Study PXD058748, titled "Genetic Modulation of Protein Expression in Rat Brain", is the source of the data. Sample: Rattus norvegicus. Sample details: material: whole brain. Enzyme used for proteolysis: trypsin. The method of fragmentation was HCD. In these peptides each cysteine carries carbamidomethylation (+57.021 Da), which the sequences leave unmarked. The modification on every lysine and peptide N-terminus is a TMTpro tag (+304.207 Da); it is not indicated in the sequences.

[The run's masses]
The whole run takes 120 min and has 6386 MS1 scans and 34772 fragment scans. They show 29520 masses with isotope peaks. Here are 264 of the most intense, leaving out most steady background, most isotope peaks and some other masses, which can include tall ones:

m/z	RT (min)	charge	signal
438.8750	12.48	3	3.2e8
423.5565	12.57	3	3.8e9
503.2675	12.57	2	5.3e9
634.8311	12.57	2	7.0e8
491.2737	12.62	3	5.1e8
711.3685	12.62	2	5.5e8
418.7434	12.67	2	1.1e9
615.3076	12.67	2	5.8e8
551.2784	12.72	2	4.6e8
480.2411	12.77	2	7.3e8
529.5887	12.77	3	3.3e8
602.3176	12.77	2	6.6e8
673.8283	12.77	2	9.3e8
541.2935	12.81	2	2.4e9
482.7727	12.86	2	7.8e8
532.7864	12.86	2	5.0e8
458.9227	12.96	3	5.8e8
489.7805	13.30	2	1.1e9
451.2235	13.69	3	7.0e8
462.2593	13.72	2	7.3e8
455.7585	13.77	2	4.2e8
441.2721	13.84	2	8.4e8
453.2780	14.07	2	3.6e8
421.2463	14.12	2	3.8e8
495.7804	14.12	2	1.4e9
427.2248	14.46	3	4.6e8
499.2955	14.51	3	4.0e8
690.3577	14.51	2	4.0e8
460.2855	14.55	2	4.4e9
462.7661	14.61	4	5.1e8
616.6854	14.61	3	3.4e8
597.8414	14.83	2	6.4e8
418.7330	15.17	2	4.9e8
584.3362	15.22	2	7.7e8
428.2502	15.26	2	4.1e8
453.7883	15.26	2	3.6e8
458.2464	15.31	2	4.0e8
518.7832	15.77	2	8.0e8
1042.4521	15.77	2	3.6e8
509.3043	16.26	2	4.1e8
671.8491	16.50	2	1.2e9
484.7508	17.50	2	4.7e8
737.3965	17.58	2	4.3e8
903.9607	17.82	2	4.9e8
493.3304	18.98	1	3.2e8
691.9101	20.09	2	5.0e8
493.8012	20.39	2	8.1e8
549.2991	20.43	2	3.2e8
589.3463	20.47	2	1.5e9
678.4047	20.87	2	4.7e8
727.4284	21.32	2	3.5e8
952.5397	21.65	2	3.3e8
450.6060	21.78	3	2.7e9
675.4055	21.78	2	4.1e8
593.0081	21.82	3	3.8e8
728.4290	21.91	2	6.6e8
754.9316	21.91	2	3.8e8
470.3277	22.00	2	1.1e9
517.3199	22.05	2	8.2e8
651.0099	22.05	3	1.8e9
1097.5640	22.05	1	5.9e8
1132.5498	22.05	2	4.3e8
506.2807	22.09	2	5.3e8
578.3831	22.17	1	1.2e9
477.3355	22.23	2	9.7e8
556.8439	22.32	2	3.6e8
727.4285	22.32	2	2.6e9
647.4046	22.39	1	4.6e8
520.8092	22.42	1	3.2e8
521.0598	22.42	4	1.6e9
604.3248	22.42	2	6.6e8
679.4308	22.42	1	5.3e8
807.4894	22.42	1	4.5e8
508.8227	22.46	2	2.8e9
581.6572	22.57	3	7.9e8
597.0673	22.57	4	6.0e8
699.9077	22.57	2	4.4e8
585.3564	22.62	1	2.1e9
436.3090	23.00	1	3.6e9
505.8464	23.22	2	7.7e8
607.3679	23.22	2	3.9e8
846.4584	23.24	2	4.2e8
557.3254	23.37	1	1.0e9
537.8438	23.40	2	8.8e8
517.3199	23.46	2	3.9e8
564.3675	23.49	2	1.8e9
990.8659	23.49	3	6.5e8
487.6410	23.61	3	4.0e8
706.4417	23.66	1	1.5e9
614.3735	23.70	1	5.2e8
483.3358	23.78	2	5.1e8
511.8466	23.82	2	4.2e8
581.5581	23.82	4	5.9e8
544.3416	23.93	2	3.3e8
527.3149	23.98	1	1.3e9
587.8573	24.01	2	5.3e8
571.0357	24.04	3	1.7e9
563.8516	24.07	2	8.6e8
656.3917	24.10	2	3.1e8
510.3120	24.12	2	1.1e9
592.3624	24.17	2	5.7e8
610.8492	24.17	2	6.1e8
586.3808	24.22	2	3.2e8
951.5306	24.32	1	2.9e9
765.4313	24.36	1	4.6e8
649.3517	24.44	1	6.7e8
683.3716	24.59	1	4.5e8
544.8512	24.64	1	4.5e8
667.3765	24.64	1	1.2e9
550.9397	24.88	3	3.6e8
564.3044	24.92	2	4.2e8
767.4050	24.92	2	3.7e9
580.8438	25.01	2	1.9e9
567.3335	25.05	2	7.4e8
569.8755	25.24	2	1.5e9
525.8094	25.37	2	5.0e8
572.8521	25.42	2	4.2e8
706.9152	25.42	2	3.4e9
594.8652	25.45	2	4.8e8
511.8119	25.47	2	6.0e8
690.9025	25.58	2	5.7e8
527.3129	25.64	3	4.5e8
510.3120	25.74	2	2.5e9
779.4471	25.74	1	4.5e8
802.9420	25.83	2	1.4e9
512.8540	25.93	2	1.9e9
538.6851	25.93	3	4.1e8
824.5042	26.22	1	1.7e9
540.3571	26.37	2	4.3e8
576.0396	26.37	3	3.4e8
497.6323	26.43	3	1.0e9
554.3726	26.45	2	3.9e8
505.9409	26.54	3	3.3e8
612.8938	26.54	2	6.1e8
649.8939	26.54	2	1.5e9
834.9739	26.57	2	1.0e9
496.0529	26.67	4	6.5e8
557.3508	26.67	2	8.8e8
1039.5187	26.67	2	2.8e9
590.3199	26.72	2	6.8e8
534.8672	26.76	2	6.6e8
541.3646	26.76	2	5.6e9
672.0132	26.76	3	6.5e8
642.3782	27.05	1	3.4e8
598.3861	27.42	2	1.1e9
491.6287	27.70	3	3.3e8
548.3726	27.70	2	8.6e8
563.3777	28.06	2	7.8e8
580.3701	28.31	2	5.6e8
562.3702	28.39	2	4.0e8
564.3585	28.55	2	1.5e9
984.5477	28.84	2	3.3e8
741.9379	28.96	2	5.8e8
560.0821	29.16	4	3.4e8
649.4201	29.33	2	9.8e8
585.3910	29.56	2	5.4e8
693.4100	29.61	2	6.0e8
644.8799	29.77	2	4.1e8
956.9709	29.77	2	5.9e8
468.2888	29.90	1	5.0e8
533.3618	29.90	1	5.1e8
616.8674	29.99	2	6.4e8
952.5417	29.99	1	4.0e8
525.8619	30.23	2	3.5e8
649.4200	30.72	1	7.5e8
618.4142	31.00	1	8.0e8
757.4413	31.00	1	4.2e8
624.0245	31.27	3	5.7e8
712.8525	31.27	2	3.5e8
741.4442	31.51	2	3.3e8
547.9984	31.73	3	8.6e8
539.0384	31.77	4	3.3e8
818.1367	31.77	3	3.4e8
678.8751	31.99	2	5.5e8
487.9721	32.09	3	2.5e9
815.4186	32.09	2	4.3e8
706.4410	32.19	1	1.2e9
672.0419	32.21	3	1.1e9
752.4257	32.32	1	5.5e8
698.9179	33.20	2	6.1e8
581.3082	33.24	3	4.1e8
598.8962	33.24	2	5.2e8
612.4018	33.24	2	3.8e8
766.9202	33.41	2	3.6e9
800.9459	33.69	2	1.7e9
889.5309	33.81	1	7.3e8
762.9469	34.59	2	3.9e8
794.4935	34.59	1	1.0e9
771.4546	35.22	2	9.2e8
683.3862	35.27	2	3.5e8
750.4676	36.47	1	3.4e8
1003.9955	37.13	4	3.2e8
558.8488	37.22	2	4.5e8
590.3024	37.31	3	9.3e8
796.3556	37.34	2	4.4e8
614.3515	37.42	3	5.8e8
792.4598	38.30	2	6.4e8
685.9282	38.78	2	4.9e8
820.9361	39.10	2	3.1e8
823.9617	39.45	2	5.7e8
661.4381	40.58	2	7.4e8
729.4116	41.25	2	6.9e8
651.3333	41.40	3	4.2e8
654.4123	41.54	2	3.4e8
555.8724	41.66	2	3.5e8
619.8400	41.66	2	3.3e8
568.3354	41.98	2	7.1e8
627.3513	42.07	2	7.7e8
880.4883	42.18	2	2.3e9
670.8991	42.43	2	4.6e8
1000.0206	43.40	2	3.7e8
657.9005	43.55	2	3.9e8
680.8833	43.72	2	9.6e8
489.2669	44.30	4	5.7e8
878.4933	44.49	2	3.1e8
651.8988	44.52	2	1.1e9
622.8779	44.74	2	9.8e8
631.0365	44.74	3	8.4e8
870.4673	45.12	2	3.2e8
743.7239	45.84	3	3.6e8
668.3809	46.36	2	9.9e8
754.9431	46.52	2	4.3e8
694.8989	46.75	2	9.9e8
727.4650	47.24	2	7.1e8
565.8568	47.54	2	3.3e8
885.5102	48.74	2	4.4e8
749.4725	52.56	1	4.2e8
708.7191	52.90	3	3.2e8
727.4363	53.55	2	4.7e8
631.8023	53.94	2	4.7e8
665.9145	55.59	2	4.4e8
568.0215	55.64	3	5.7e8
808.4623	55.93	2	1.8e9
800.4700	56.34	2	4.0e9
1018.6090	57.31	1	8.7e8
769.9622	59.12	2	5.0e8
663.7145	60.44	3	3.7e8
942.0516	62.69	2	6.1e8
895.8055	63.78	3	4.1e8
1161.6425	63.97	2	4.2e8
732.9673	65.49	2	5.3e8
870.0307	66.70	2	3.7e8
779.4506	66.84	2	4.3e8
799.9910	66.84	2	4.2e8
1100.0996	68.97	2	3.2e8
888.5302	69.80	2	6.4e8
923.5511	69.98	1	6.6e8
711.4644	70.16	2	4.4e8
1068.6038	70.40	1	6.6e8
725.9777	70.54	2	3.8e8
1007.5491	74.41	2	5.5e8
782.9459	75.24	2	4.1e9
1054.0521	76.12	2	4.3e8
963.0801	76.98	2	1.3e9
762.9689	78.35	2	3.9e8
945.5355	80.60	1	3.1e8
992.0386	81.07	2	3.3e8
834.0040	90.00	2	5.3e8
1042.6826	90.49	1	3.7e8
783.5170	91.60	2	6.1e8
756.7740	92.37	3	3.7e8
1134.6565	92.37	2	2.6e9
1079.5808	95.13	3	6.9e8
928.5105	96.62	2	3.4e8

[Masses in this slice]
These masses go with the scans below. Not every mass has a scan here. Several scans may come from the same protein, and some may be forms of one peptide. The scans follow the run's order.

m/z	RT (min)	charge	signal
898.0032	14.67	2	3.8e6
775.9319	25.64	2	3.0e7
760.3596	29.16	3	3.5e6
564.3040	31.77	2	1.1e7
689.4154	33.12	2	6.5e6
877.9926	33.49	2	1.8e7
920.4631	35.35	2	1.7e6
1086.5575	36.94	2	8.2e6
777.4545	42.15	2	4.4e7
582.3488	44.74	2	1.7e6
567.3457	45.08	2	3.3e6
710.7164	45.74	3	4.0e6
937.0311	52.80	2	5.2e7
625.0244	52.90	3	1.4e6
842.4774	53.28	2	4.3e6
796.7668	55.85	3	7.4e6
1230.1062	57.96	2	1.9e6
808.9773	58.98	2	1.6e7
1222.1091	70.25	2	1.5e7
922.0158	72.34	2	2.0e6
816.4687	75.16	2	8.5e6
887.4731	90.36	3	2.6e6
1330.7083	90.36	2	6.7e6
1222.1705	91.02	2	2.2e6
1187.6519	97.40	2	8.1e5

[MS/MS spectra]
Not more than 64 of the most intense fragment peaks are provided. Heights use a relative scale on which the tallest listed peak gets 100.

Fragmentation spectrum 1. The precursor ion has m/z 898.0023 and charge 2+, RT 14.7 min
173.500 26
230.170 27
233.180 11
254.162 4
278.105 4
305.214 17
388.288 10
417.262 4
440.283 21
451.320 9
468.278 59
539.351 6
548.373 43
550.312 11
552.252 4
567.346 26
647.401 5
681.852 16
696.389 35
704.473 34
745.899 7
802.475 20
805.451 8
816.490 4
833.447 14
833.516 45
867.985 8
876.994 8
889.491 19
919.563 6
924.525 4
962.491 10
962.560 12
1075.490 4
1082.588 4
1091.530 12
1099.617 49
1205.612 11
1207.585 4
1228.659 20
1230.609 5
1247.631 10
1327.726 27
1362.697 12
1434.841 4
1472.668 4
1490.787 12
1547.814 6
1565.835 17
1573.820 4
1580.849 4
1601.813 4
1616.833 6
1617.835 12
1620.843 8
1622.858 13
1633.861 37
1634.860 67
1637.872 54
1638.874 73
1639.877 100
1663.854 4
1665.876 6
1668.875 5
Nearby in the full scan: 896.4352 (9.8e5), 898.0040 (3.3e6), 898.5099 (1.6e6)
Candidate: YVEHEERPK
ID confidence: 0.99
Peak annotations:
ion	m/z
b(1)	468.278
y(6)	1099.617
y(4)	833.516
y(2)	548.373
b(3)	696.389
y(3)	704.473
y(8)	1327.726
b(2)	567.346
a(1)	440.283
y(7)	1228.659
prec-NH3++	889.491
intact tag	305.214
b(4)	833.447
b(6)	1091.530
y(5)	962.560
y(6)++	550.312
b(5)	962.491
b(7)	1247.631
y(1)	451.320
a(4)	805.451
a(2)	539.351
b(7)-NH3	1230.609
y(4)++	417.262
y(4)-NH3	816.490
internal-HEER	552.252
internal-RP	254.162
y(6)-NH3	1082.588

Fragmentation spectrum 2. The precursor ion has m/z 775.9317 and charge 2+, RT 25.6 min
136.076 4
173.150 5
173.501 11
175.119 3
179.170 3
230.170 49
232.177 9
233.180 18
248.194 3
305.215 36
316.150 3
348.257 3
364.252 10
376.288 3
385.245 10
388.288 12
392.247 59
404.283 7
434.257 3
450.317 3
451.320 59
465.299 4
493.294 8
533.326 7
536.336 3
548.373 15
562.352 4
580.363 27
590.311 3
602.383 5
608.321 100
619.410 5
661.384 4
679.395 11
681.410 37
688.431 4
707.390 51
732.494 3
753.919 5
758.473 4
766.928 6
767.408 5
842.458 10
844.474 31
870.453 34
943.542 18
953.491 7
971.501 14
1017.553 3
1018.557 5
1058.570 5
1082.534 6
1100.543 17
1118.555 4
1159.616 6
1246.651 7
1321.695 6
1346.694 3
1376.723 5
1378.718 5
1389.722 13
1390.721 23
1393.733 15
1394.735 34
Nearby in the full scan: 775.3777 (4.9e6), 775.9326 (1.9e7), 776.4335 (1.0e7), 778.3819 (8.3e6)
Candidate: STDVYTEK
ID confidence: 0.99
Peak annotations:
ion	m/z
b(3)	608.321
y(1)	451.320
b(1)	392.247
b(4)	707.390
y(3)	681.410
intact tag	305.215
b(5)	870.453
y(4)	844.474
y(2)	580.363
y(5)	943.542
b(7)	1100.543
b(6)	971.501
a(4)	679.395
a(1)	364.252
a(5)	842.458
b(2)	493.294
b(6)-H2O	953.491
y(7)	1159.616
prec-H2O++	766.928
b(7)-H2O	1082.534
y(6)	1058.570
y(2)-H2O	562.352
a(2)	465.299
immonium Y	136.076
internal-TDV	316.150
b(3)-H2O	590.311

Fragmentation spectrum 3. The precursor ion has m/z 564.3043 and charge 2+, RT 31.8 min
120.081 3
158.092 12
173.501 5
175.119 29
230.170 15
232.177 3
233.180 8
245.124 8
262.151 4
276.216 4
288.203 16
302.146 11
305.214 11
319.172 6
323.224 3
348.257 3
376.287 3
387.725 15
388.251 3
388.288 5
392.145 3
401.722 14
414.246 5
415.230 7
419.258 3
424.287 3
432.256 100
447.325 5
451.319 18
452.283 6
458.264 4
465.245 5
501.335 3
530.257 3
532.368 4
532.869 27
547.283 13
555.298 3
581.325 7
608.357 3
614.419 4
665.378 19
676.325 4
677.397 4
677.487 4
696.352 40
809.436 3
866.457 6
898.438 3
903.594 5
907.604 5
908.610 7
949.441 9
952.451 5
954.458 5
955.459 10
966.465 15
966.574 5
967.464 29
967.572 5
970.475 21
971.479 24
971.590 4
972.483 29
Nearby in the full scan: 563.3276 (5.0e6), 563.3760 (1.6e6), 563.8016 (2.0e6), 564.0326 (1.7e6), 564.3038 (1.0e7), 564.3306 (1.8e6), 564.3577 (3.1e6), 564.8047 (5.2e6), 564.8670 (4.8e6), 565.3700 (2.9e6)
Candidate: FEDLGSR
ID confidence: 0.99
Peak annotations:
ion	m/z
y(4)	432.256
b(3)	696.352
y(1)	175.119
y(5)	547.283
y(1)-NH3	158.092
intact tag	305.214
y(3)-NH3	302.146
y(2)-NH3	245.124
y(4)-NH3	415.230
b(2)	581.325
b(1)	452.283
b(5)	866.457
y(3)	319.172
y(4)-H2O	414.246
y(2)	262.151
y(6)	676.325
immonium F	120.081
prec-H2O++	555.298
b(4)	809.436
y(5)-NH3	530.257
a(1)	424.287

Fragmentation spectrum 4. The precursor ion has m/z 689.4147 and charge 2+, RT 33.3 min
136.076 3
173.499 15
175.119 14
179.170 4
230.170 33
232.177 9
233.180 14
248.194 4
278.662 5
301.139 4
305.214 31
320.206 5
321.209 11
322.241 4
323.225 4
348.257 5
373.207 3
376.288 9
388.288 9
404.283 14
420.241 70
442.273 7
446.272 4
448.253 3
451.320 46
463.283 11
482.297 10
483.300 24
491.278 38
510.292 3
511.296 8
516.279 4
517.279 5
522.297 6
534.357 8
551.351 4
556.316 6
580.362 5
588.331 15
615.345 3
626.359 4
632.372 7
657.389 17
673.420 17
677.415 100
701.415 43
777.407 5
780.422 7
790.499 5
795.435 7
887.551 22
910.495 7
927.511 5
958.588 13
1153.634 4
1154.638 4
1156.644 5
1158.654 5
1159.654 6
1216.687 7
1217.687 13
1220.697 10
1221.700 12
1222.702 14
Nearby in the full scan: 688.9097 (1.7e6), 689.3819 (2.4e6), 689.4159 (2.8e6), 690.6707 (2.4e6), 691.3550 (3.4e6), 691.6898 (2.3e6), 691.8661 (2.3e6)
Candidate: DAPLPEK
ID confidence: 0.85
Also possible: DAPIPEK 0.15
I/L variants: identical fragment masses.
Peak annotations for the first candidate:
ion	m/z
y(3)	677.415
b(1)	420.241
y(1)	451.320
b(4)	701.415
b(2)	491.278
intact tag	305.214
y(5)	887.551
a(4)	673.420
b(3)	588.331
y(6)	958.588
a(2)	463.283
b(6)	927.511
y(4)	790.499
y(2)	580.362

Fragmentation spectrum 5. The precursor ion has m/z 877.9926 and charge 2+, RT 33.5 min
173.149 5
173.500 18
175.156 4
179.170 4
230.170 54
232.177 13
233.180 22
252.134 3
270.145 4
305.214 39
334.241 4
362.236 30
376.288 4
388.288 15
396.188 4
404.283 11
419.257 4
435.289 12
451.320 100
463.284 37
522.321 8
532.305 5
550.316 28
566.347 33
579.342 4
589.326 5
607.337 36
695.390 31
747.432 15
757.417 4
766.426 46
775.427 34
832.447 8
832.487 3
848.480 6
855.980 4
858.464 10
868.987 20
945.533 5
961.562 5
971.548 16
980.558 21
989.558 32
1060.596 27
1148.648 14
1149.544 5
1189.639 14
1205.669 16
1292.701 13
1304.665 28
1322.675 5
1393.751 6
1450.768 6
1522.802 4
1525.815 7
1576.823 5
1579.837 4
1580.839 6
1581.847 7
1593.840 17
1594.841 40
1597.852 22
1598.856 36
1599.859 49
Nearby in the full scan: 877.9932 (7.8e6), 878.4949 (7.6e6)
Candidate: GTSGPATLAEDK
ID confidence: 0.99
Peak annotations:
ion	m/z
y(1)	451.320
y(4)	766.426
intact tag	305.214
b(2)	463.284
b(4)	607.337
b(6)	775.427
y(2)	566.347
b(8)	989.558
y(3)	695.390
b(1)	362.236
b(11)	1304.665
b(3)	550.316
b(9)	1060.596
y(6)	980.558
prec-H2O++	868.987
b(8)-H2O	971.548
y(9)	1205.669
a(6)	747.432
y(8)	1148.648
b(10)	1189.639
y(10)	1292.701
a(2)	435.289
b(7)-H2O	858.464
a(3)	522.321
y(11)	1393.751
a(8)	961.562
b(3)-H2O	532.305
b(4)-H2O	589.326
a(4)	579.342
a(1)	334.241
internal-PAT	270.145
b(6)-H2O	757.417
internal-PAT-H2O	252.134

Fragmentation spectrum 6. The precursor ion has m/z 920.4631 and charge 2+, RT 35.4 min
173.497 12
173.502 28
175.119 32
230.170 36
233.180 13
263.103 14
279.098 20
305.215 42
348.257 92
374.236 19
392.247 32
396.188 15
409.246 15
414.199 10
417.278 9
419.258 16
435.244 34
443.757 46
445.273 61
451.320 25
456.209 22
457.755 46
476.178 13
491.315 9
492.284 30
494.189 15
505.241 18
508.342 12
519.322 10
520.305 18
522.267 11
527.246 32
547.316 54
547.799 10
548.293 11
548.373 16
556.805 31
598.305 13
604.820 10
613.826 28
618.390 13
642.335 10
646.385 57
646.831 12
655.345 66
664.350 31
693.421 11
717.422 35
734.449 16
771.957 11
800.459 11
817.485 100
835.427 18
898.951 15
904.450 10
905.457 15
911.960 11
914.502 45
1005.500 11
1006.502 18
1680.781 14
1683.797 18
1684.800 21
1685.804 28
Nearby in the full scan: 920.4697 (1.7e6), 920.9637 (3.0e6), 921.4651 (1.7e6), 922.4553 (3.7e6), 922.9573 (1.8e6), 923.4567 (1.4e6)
Candidate: SQWETPSPTPSYR
ID confidence: 0.90
Peak annotations:
ion	m/z
intact tag	305.215
b(1)	392.247
y(1)	175.119
y(4)-NH3	505.241
b(4)	835.427
b(2)	520.305
y(4)	522.267
y(9)	1005.500
y(8)	904.450

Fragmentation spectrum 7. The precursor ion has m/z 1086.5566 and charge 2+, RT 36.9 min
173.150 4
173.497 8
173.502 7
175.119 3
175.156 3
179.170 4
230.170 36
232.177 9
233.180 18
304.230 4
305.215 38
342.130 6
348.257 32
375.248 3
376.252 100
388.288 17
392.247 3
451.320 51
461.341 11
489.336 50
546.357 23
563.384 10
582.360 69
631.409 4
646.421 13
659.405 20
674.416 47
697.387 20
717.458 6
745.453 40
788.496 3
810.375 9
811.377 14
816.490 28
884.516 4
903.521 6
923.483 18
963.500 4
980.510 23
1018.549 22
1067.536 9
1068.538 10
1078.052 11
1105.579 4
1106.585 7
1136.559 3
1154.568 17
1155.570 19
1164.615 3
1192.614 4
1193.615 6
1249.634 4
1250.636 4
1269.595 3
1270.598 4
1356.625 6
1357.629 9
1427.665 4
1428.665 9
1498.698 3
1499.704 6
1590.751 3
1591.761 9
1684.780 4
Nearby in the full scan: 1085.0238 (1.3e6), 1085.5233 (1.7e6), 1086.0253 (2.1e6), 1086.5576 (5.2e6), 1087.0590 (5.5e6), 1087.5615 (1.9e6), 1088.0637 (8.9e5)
Candidate: ALGQAASDSSGPEDMK
ID confidence: 0.99
Peak annotations:
ion	m/z
b(1)	376.252
y(2)	582.360
y(1)	451.320
b(2)	489.336
b(4)	674.416
b(5)	745.453
intact tag	305.215
a(1)	348.257
b(6)	816.490
b(3)	546.357
y(6)	980.510
b(8)	1018.549
y(3)	697.387
y(8) M+1	1155.570
y(5)	923.483
y(8)	1154.568
a(4)	646.421
a(2)	461.341
prec-NH3++	1078.052
y(7) M+1	1068.538
y(10) M+1	1357.629
y(7)	1067.536
a(5)	717.458
b(7)	903.521
y(10)	1356.625
internal-PED	342.130
y(11)	1427.665
b(11) M+1	1250.636
b(10)	1192.614
b(9)	1105.579
b(11)	1249.634
b(14)	1590.751
y(12)	1498.698
a(10)	1164.615
y(8)-H2O	1136.559
a(6)	788.496
y(9)	1269.595

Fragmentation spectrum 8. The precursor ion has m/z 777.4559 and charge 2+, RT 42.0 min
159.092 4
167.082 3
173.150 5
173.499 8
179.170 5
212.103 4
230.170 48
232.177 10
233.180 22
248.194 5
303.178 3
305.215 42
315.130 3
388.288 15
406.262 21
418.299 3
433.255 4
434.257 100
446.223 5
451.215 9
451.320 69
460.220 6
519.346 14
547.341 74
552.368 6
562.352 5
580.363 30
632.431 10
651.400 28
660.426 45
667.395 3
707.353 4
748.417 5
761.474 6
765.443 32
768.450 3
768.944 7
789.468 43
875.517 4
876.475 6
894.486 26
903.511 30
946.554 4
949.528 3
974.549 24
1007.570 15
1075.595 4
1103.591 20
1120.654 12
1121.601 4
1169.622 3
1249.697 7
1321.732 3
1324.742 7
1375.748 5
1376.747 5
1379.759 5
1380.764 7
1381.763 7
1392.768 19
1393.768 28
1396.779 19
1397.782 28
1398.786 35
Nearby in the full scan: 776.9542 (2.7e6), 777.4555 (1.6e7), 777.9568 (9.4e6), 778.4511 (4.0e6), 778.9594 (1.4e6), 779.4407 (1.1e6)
Candidate: EIIENAEK
ID confidence: 0.60
Also possible: ELLENAEK 0.40
I/L variants: identical fragment masses.
Peak annotations for the first candidate:
ion	m/z
b(1)	434.257
b(2)	547.341
y(1)	451.320
b(3)	660.426
b(4)	789.468
intact tag	305.215
y(4)	765.443
b(5)	903.511
y(2)	580.363
y(3)	651.400
y(5)	894.486
b(6)	974.549
a(1)	406.262
b(7)	1103.591
y(6)	1007.570
a(2)	519.346
y(7)	1120.654
a(3)	632.431
prec-NH3++	768.944
a(4)	761.474
y(5)-H2O	876.475
y(4)-NH3	748.417
y(2)-H2O	562.352
a(6)	946.554
a(5)	875.517
a(7)	1075.595
internal-ENA	315.130
prec-H2O++	768.450

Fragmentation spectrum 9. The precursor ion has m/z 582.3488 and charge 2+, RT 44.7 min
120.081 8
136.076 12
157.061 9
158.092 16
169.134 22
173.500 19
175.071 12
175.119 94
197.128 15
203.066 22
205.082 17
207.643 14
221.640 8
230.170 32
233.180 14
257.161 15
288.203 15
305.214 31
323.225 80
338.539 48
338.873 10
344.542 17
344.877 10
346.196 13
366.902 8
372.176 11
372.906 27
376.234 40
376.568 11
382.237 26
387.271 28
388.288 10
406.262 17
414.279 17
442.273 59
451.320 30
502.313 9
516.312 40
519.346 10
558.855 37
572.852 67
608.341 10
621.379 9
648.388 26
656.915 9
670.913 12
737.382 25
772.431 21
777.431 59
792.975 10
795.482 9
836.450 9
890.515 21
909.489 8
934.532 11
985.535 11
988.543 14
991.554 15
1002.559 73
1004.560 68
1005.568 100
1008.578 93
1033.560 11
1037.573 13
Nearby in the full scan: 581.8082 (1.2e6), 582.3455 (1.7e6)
Candidate: TIEELVR
ID confidence: 0.85
Also possible: TLEEIVR 0.15
I/L variants: identical fragment masses.
Peak annotations for the first candidate:
ion	m/z
y(1)	175.119
b(4)	777.431
y(4)	516.312
intact tag	305.214
y(3)	387.271
b(3)	648.388
b(5)	890.515
b(1)	406.262
y(1)-NH3	158.092
y(2)-NH3	257.161
b(2)	519.346

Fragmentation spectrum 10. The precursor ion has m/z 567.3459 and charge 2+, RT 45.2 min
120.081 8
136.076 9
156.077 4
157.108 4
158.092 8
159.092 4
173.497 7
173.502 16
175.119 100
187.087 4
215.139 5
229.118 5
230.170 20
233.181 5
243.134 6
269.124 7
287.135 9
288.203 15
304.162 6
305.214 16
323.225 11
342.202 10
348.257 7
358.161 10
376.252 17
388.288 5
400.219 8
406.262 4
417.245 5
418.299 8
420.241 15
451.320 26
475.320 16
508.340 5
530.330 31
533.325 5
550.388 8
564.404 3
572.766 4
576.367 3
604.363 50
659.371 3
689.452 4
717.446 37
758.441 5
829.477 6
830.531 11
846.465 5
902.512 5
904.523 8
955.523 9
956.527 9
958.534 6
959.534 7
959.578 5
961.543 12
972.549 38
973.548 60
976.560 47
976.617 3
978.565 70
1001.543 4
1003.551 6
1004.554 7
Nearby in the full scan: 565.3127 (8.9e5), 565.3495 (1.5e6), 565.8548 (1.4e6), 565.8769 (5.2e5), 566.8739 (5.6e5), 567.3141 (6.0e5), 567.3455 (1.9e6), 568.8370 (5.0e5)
Candidate: AVELLER
ID confidence: 0.75
Also possible: AVEILER 0.20
I/L variants: identical fragment masses.
Peak annotations for the first candidate:
ion	m/z
y(1)	175.119
b(3)	604.363
b(4)	717.446
y(4)	530.330
b(1)	376.252
b(2)	475.320
intact tag	305.214
b(5)	830.531
internal-VEL	342.202
y(2)-NH3	287.135
y(1)-NH3	158.092
y(3)-NH3	400.219
a(1)	348.257
y(2)	304.162
y(6)	758.441
y(3)	417.245
b(6)	959.578
a(4)	689.452
y(1)-H2O	157.108
a(3)	576.367
y(5)	659.371

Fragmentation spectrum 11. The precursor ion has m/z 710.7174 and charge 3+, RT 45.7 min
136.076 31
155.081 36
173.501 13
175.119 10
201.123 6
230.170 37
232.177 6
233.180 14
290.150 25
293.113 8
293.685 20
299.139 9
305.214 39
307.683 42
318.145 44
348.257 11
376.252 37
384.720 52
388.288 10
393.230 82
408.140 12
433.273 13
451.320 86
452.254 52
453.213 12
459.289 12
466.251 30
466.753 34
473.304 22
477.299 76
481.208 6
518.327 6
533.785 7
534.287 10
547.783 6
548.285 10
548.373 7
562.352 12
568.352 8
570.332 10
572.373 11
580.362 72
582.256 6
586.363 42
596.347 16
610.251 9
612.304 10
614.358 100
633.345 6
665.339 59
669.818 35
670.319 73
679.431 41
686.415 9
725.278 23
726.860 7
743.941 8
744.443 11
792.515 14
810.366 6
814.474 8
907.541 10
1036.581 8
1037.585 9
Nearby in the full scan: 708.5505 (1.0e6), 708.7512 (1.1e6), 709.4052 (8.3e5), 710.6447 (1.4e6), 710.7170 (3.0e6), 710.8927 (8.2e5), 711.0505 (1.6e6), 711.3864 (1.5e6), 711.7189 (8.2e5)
Candidate: ATHPGYYEDLVEK
ID confidence: 0.99
Peak annotations:
ion	m/z
b(3)	614.358
y(1)	451.320
b(2)	477.299
y(2)	580.362
b(5)++	384.720
internal-PGY	318.145
b(3)++	307.683
a(3)	586.363
y(3)	679.431
intact tag	305.214
b(1)	376.252
internal-PG	155.081
b(9)++	669.818
b(6)++ M+1	466.753
immonium Y	136.076
b(6)++	466.251
internal-PGYYED	725.278
b(3)-H2O	596.347
y(4)	792.515
b(2)-H2O	459.289
y(2)-H2O	562.352
internal-YED	408.140
a(1)	348.257
y(5)	907.541
b(8)++	612.304
y(6) M+1	1037.585
internal-PGYYE	610.251
y(6)	1036.581
internal-YE	293.113
b(7)++	547.783
internal-PGYY	481.208

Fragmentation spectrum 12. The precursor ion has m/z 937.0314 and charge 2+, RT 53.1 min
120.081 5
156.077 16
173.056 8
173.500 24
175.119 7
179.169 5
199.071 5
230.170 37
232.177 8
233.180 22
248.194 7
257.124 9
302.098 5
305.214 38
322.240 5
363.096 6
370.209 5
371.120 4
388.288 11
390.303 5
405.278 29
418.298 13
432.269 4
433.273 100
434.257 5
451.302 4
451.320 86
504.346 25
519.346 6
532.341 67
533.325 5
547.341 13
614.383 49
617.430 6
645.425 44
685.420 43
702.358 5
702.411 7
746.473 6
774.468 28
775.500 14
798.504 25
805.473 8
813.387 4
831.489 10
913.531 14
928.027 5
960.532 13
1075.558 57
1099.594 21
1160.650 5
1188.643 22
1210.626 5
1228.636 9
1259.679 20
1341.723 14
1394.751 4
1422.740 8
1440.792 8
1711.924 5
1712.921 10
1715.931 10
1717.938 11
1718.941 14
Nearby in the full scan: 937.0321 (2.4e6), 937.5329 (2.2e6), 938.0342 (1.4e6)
Candidate: QVLEGEDIAYK
ID confidence: 0.99
Peak annotations:
ion	m/z
b(1)	433.273
y(1)	451.320
b(2)	532.341
b(7)	1075.558
y(2)	614.383
b(3)	645.425
y(3)	685.420
intact tag	305.214
a(1)	405.278
b(4)	774.468
y(4)	798.504
a(2)	504.346
b(8)	1188.643
y(7)	1099.594
b(9)	1259.679
y(9)	1341.723
y(5)	913.531
b(6)	960.532
b(5)	831.489
y(8)	1228.636
b(10)	1422.740
y(10)	1440.792
a(4)	746.473
a(3)	617.430
prec-H2O++	928.027
internal-GED	302.098
y(8)-H2O	1210.626
a(8)	1160.650
a(10)	1394.751

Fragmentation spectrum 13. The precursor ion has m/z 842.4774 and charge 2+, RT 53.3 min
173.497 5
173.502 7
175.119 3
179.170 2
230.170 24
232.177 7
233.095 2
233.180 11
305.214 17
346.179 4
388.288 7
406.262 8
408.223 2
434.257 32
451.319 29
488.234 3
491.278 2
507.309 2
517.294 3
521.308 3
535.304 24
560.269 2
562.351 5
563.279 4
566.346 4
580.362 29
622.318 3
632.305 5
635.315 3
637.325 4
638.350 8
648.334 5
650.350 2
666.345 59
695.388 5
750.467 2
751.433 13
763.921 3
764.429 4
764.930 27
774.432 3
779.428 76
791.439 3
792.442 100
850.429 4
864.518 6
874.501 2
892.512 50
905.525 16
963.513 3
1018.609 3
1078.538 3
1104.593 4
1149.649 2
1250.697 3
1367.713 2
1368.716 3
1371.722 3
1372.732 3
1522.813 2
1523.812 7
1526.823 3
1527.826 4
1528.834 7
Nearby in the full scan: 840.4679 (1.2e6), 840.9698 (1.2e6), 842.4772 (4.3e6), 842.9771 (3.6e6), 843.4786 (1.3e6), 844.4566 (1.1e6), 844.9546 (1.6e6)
Candidate: ETMIIPDEK
ID confidence: 0.99
Peak annotations:
ion	m/z
y(4)	792.442
b(4)	779.428
b(3)	666.345
b(5)	892.512
b(1)	434.257
y(1)	451.319
y(2)	580.362
b(2)	535.304
intact tag	305.214
y(5)	905.525
a(4)	751.433
a(3)	638.350
a(1)	406.262
a(5)	864.518
y(3)	695.388
y(2)-H2O	562.351
b(3)-H2O	648.334
b(7)	1104.593
internal-TMI	346.179
b(2)-H2O	517.294
y(4)-H2O	774.432
y(6)	1018.609
y(8)	1250.697
internal-TM	233.095
y(7)	1149.649
a(2)	507.309
b(5)-H2O	874.501

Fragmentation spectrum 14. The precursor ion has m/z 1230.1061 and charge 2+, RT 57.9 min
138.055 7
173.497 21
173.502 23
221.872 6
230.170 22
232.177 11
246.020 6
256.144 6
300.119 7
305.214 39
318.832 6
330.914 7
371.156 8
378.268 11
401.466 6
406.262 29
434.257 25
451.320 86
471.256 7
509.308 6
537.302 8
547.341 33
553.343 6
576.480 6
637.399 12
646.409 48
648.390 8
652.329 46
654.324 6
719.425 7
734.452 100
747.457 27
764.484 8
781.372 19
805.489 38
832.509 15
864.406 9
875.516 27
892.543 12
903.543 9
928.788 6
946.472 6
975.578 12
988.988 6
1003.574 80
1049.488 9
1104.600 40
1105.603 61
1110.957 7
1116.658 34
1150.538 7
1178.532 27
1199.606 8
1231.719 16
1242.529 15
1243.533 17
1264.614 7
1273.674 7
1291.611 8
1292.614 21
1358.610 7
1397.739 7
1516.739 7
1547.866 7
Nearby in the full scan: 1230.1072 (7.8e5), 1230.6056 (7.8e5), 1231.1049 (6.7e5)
Candidate: TMDEM(ox)GQEIPSDAPWK
ID confidence: 0.99
Peak annotations:
ion	m/z
y(3)	734.452
y(1)	451.320
b(3)	652.329
y(7)	1104.600
intact tag	305.214
y(4)	805.489
b(1)	406.262
b(8)-CH4SO	1178.532
b(4)	781.372
b(8) M+1	1243.533
b(8)	1242.529
y(2)	637.399
a(1)	378.268
b(7)-CH4SO	1049.488
b(5)-CH4SO	864.406
internal-PSDA	371.156
b(2)	537.302
b(9)-CH4SO	1291.611
internal-PSD	300.119
a(2)	509.308

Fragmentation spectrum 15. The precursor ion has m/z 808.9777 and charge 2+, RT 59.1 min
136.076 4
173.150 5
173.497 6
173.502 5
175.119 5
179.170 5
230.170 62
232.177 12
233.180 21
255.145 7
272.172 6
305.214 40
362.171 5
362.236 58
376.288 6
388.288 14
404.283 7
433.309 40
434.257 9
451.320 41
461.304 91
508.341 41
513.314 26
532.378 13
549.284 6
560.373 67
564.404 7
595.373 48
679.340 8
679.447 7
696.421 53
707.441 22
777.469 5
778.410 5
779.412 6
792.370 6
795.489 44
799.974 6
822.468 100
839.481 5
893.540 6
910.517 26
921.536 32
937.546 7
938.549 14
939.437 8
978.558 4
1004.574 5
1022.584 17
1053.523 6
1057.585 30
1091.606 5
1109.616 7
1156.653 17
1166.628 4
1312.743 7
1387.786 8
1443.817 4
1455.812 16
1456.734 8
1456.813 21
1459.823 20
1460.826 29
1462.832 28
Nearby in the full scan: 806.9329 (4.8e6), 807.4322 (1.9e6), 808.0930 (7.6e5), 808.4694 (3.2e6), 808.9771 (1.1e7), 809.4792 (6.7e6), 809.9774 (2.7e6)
Candidate: GVVFDVTSGK
ID confidence: 0.99
Peak annotations:
ion	m/z
b(5)	822.468
b(2)	461.304
b(3)	560.373
b(1)	362.236
y(4)	696.421
y(3)	595.373
y(5)	795.489
y(2)	508.341
y(1)	451.320
intact tag	305.214
a(2)	433.309
b(6)	921.536
y(7)	1057.585
y(6)	910.517
b(4)	707.441
b(7)	1022.584
y(8)	1156.653
a(3)	532.378
a(4)	679.447
b(8)	1109.616
a(6)	893.540
prec-H2O++	799.974
b(7)-H2O	1004.574
internal-VFD	362.171
b(8)-H2O	1091.606
b(9)	1166.628

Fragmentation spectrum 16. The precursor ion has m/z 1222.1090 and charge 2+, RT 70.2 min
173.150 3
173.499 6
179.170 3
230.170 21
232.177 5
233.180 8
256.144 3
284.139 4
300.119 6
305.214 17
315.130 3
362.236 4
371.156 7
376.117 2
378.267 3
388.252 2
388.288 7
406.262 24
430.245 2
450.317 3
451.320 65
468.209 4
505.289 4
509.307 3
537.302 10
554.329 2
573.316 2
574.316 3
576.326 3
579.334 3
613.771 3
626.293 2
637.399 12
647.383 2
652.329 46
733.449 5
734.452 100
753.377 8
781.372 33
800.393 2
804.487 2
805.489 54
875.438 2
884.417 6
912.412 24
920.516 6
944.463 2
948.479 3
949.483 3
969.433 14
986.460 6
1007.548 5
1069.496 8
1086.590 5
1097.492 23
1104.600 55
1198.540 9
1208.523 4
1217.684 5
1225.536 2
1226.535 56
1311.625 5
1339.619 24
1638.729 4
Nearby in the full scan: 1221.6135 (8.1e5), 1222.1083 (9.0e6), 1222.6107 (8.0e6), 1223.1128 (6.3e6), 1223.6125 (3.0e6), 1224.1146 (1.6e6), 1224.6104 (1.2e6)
Relative to scan 14, the neutral mass is about 15.99 Da lighter. Recurring here: scan 14's b(2), b(3), b(4), y(1), y(2), y(3), y(4) and y(7). Moved by the same mass: scan 14's b(8) to 1226.535.
Candidate: TMDEMGQEIPSDAPWK
ID confidence: 0.99
Peak annotations:
ion	m/z
y(3)	734.452
y(1)	451.320
b(8)	1226.535
y(7)	1104.600
y(4)	805.489
b(3)	652.329
b(4)	781.372
b(1)	406.262
b(9)	1339.619
b(5)	912.412
b(7)	1097.492
intact tag	305.214
b(6)	969.433
y(2)	637.399
b(2)	537.302
a(8)	1198.540
a(4)	753.377
a(7)	1069.496
internal-PSDA	371.156
internal-PSD	300.119
y(5)	920.516
a(5)	884.417
y(8)	1217.684
a(9)	1311.625
y(6)	1007.548
y(7)-H2O	1086.590
internal-PW	284.139
b(8)-H2O	1208.523
b(12)	1638.729
internal-PSDAP	468.209
a(2)	509.307
internal-GQE	315.130
a(1)	378.267
internal-PW-CO	256.144
internal-MDE	376.117

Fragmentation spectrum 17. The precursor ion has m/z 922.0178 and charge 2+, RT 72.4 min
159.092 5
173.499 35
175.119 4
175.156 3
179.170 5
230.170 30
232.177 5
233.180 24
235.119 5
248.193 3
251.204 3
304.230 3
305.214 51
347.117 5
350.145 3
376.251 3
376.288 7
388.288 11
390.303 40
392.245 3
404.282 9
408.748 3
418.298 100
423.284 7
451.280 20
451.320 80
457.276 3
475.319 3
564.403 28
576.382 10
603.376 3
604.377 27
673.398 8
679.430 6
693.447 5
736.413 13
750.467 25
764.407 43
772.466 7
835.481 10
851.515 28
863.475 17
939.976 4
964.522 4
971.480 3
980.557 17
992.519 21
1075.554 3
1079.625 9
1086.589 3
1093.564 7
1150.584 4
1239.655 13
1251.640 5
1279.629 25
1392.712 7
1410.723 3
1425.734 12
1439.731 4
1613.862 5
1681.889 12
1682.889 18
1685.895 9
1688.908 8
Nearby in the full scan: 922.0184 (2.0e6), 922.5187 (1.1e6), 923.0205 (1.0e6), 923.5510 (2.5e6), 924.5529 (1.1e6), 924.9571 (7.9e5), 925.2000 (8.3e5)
Candidate: LWCVETGEIK
ID confidence: 0.99
Peak annotations:
ion	m/z
b(1)	418.298
y(1)	451.320
intact tag	305.214
b(3)	764.407
a(1)	390.303
y(5)	851.515
y(2)	564.403
b(2)	604.377
b(8)	1279.629
y(4)	750.467
b(5)	992.519
y(6)	980.557
b(4)	863.475
a(3)	736.413
y(8)	1239.655
y(9)	1425.734
a(2)	576.382
a(4)	835.481
y(7)	1079.625
b(6)	1093.564
b(9)	1392.712
immonium W	159.092
a(8)	1251.640
y(3)	693.447
internal-WC	347.117
a(5)	964.522
b(7)	1150.584
b(6)-H2O	1075.554

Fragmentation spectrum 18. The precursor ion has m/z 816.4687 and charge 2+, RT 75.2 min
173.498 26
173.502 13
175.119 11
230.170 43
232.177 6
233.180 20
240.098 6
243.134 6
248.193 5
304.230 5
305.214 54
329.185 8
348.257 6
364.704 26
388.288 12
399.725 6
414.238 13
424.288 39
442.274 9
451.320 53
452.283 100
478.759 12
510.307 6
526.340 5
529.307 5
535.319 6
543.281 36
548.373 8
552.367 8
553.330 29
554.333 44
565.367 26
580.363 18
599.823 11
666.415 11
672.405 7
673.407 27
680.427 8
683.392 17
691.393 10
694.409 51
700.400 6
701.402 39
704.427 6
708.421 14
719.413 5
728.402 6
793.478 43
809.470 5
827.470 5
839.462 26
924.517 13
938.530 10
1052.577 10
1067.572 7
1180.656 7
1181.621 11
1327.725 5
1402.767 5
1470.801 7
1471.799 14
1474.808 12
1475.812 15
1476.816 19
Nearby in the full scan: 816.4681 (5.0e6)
Candidate: FLEVMQEK
ID confidence: 0.99
Peak annotations:
ion	m/z
b(1)	452.283
intact tag	305.214
y(1)	451.320
b(3)	694.409
b(4)	793.478
a(1)	424.288
y(4)	839.462
b(2)	565.367
y(2)	580.363
y(3)	708.421
b(5)	924.517
b(7)	1181.621
a(3)	666.415
y(3)-NH3	691.393
b(6)	1052.577
y(5)	938.530
y(7)	1180.656
y(6)	1067.572
internal-LE	243.134
Likely co-fragmented peptide: HSQAVEELAEQLEQTK (3+), giving b(2) 529.307, y(2) 552.367, y(3) 680.427, b(4) 728.402, y(4) 809.470, b(5) 827.470

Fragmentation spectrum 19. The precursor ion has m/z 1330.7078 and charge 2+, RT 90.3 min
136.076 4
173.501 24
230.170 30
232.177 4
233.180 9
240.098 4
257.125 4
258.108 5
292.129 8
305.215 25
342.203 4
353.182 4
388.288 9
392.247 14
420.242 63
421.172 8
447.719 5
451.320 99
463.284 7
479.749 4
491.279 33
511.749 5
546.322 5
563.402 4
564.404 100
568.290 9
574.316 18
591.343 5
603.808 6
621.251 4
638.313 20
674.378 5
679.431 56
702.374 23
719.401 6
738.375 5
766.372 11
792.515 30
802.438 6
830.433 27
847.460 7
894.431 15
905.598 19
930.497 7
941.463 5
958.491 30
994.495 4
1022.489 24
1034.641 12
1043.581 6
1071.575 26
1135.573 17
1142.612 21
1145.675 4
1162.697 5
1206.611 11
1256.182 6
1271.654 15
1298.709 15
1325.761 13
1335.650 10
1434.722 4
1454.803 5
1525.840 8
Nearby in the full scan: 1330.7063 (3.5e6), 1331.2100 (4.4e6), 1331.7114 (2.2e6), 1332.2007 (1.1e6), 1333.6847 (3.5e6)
Candidate: DAM(ox)QQQLAEYQELLDIK
ID confidence: 0.99
Peak annotations:
ion	m/z
y(2)	564.404
y(1)	451.320
b(1)	420.242
y(3)	679.431
b(2)	491.279
y(4)	792.515
b(6)-CH4SO	958.491
b(5)-CH4SO	830.433
b(7)-CH4SO	1071.575
intact tag	305.215
b(6)	1022.489
b(4)-CH4SO	702.374
b(8)-CH4SO	1142.612
b(3)	638.313
y(5)	905.598
b(3)-CH4SO	574.316
b(7)	1135.573
prec-CH4SO++	1298.709
b(5)	894.431
b(9)-CH4SO	1271.654
a(1)	392.247
y(8)	1325.761
y(6)	1034.641
b(4)	766.372
b(8)	1206.611
b(9)	1335.650
y(10)	1525.840
internal-EYQ	421.172
internal-YQ	292.129
a(2)	463.284
y(7)	1162.697
y(9)	1454.803
internal-QE	258.108
a(4)	738.375
a(6)	994.495
b(10)-CH4SO	1434.722
y(7)-NH3	1145.675
immonium Y	136.076
internal-QE-H2O	240.098
internal-QQ	257.125
internal-LLD	342.203

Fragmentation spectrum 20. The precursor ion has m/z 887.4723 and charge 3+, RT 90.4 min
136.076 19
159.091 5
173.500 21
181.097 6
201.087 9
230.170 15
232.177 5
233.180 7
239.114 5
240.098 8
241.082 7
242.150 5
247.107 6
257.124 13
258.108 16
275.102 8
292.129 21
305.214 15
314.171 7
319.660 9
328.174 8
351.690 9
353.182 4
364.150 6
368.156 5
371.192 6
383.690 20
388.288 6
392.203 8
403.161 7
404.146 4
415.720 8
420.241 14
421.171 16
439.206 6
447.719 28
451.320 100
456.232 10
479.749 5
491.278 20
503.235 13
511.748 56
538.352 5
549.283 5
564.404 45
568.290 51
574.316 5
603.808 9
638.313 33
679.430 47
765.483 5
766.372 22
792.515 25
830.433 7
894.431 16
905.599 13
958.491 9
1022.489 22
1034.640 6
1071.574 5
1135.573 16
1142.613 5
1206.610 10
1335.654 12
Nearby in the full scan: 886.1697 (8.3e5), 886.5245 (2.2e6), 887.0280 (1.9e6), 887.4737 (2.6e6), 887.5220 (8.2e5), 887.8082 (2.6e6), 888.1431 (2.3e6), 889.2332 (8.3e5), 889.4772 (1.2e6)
Same neutral mass as scan 19, at another charge and at about the same time. Shared peaks include that scan's b(8), b(9), y(1), y(2), y(3), y(4), y(5) and y(6).
Candidate: DAM(ox)QQQLAEYQELLDIK
ID confidence: 0.99
Peak annotations:
ion	m/z
y(1)	451.320
y(3)	679.430
y(2)	564.404
b(3)	638.313
y(4)	792.515
b(6)	1022.489
b(4)	766.372
internal-YQ	292.129
b(2)	491.278
immonium Y	136.076
b(5)	894.431
b(7)	1135.573
internal-EYQ	421.171
internal-QE	258.108
intact tag	305.214
b(1)	420.241
internal-QQ	257.124
y(5)	905.599
b(9)	1335.654
b(8)	1206.610
internal-AE	201.087
b(6)-CH4SO	958.491
internal-QE-H2O	240.098
b(5)-CH4SO	830.433
internal-EYQ-H2O	403.161
internal-LAE	314.171
y(6)	1034.640
internal-QEL	371.192
internal-AEY	364.150
b(7)-CH4SO	1071.574
internal-QL	242.150
b(3)-CH4SO	574.316
b(8)-CH4SO	1142.613
internal-QEL-H2O	353.182

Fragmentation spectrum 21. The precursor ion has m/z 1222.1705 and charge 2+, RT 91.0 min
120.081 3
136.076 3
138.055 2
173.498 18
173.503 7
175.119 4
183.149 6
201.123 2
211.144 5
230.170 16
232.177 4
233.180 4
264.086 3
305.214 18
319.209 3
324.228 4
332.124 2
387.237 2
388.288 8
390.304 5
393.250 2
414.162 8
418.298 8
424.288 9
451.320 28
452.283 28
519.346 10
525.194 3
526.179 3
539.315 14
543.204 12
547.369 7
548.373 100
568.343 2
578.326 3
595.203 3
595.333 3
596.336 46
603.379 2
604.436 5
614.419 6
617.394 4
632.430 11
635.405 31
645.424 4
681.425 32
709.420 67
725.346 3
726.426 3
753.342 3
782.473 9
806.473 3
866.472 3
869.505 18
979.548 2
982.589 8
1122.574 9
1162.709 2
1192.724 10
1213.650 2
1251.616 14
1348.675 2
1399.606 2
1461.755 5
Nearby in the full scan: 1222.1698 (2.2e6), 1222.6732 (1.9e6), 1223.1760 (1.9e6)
Candidate: FSGLPSNDEPILSFSPK
ID confidence: 0.99
Peak annotations:
ion	m/z
y(2)	548.373
b(4)	709.420
b(3)	596.336
a(4)	681.425
y(3)	635.405
y(1)	451.320
b(1)	452.283
y(5)	869.505
intact tag	305.214
b(9)	1251.616
b(2)	539.315
internal-PSNDE	543.204
y(8)	1192.724
a(1)	424.288
y(4)	782.473
b(8)	1122.574
y(6)	982.589
internal-PSND	414.162
internal-LP-CO	183.149
b(11)	1461.755
internal-LP	211.144
internal-PIL	324.228
y(3)-H2O	617.394
immonium F	120.081
b(3)-H2O	578.326
b(5)	806.473
b(10)	1348.675
prec-NH3++	1213.650
internal-LS	201.123
a(3)	568.343

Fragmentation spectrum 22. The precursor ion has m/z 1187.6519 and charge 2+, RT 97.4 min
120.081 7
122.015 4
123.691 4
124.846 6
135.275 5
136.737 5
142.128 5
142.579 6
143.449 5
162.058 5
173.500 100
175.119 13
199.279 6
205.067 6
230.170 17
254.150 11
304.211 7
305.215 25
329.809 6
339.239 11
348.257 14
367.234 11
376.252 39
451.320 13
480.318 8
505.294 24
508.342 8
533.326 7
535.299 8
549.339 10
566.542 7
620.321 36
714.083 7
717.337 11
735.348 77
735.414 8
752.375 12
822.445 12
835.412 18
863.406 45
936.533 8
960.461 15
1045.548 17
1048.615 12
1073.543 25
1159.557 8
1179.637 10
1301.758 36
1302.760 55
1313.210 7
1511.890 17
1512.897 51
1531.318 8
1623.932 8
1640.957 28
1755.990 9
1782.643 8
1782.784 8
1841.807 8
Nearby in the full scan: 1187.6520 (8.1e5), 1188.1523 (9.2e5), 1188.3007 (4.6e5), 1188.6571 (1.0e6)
Candidate: AEDDQPLPGVLLSLSGGVFR
ID confidence: 0.99
Peak annotations:
ion	m/z
b(4)	735.348
y(13) M+1	1302.760
b(5)	863.406
b(1)	376.252
b(3)	620.321
y(13)	1301.758
intact tag	305.215
b(7)	1073.543
b(2)	505.294
a(5)	835.412
y(15)	1511.890
a(7)	1045.548
b(6)	960.461
a(1)	348.257
y(1)	175.119
y(10)	1048.615
y(8)	822.445
internal-LPGV	367.234
b(4)-H2O	717.337
internal-PGV	254.150
y(5)	535.299
internal-PGVLL	480.318
y(7)	735.414
immonium F	120.081

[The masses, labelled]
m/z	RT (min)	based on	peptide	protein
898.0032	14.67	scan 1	YVEHEERPK	Hspa4l
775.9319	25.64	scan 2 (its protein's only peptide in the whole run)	STDVYTEK	Sdc2 (rests on one peptide)
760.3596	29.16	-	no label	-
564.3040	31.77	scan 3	FEDLGSR	Ylpm1
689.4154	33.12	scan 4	DAPLPEK	Panx2
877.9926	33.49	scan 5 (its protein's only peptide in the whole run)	GTSGPATLAEDK	Tub (rests on one peptide)
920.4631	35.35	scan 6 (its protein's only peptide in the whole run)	SQWETPSPTPSYR	Dhx38 (rests on one peptide)
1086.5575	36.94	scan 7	ALGQAASDSSGPEDMK	Nomo1
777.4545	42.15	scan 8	EIIENAEK (I or L uncertain)	Panx2
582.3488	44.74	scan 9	TIEELVR	Golga2
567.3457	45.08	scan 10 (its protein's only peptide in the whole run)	AVELLER (I or L uncertain)	Lin7b (rests on one peptide)
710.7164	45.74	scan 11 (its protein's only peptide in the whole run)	ATHPGYYEDLVEK	Tbc1d9 (rests on one peptide)
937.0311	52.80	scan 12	QVLEGEDIAYK	Lmnb2
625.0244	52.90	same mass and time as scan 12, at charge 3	QVLEGEDIAYK	Lmnb2
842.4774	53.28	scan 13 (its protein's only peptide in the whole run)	ETMIIPDEK	Ogn (rests on one peptide)
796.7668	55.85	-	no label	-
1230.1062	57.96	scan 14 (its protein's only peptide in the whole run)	TMDEM(ox)GQEIPSDAPWK	Maob (rests on one peptide)
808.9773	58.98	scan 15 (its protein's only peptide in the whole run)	GVVFDVTSGK	Nenf (rests on one peptide)
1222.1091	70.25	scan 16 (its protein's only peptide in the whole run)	TMDEMGQEIPSDAPWK	Maob (rests on one peptide)
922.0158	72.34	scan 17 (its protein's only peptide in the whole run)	LWCVETGEIK	Mlst8 (rests on one peptide)
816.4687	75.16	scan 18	FLEVMQEK	Golga2
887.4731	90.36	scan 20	DAM(ox)QQQLAEYQELLDIK	Lmnb2
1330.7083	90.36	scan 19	DAM(ox)QQQLAEYQELLDIK	Lmnb2
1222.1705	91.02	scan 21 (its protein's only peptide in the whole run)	FSGLPSNDEPILSFSPK	Pik3c2a (rests on one peptide)
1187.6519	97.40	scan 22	AEDDQPLPGVLLSLSGGVFR	Nomo1

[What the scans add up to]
- Scans 4 and 8: 2 peptides of Pannexin-2 (Panx2, P60571). These scans cover residues 194-201 and 564-570 of its 674 residues.
- Scans 7 and 22: 2 peptides of Nodal modulator 1 (Nomo1, D3ZSA9). These scans cover residues 876-895 and 1204-1219 of its 1230 residues.
- Scans 9 and 18: 2 peptides of Golgin A2 (Golga2, A0A8I5ZKX8). These scans cover residues 170-176 and 800-807 of its 990 residues.
- Scans 12, 19 and 20: 2 peptides of Lamin B2 (Lmnb2, A0A8I5ZMS1). These scans cover residues 361-377 and 502-512 of its 585 residues.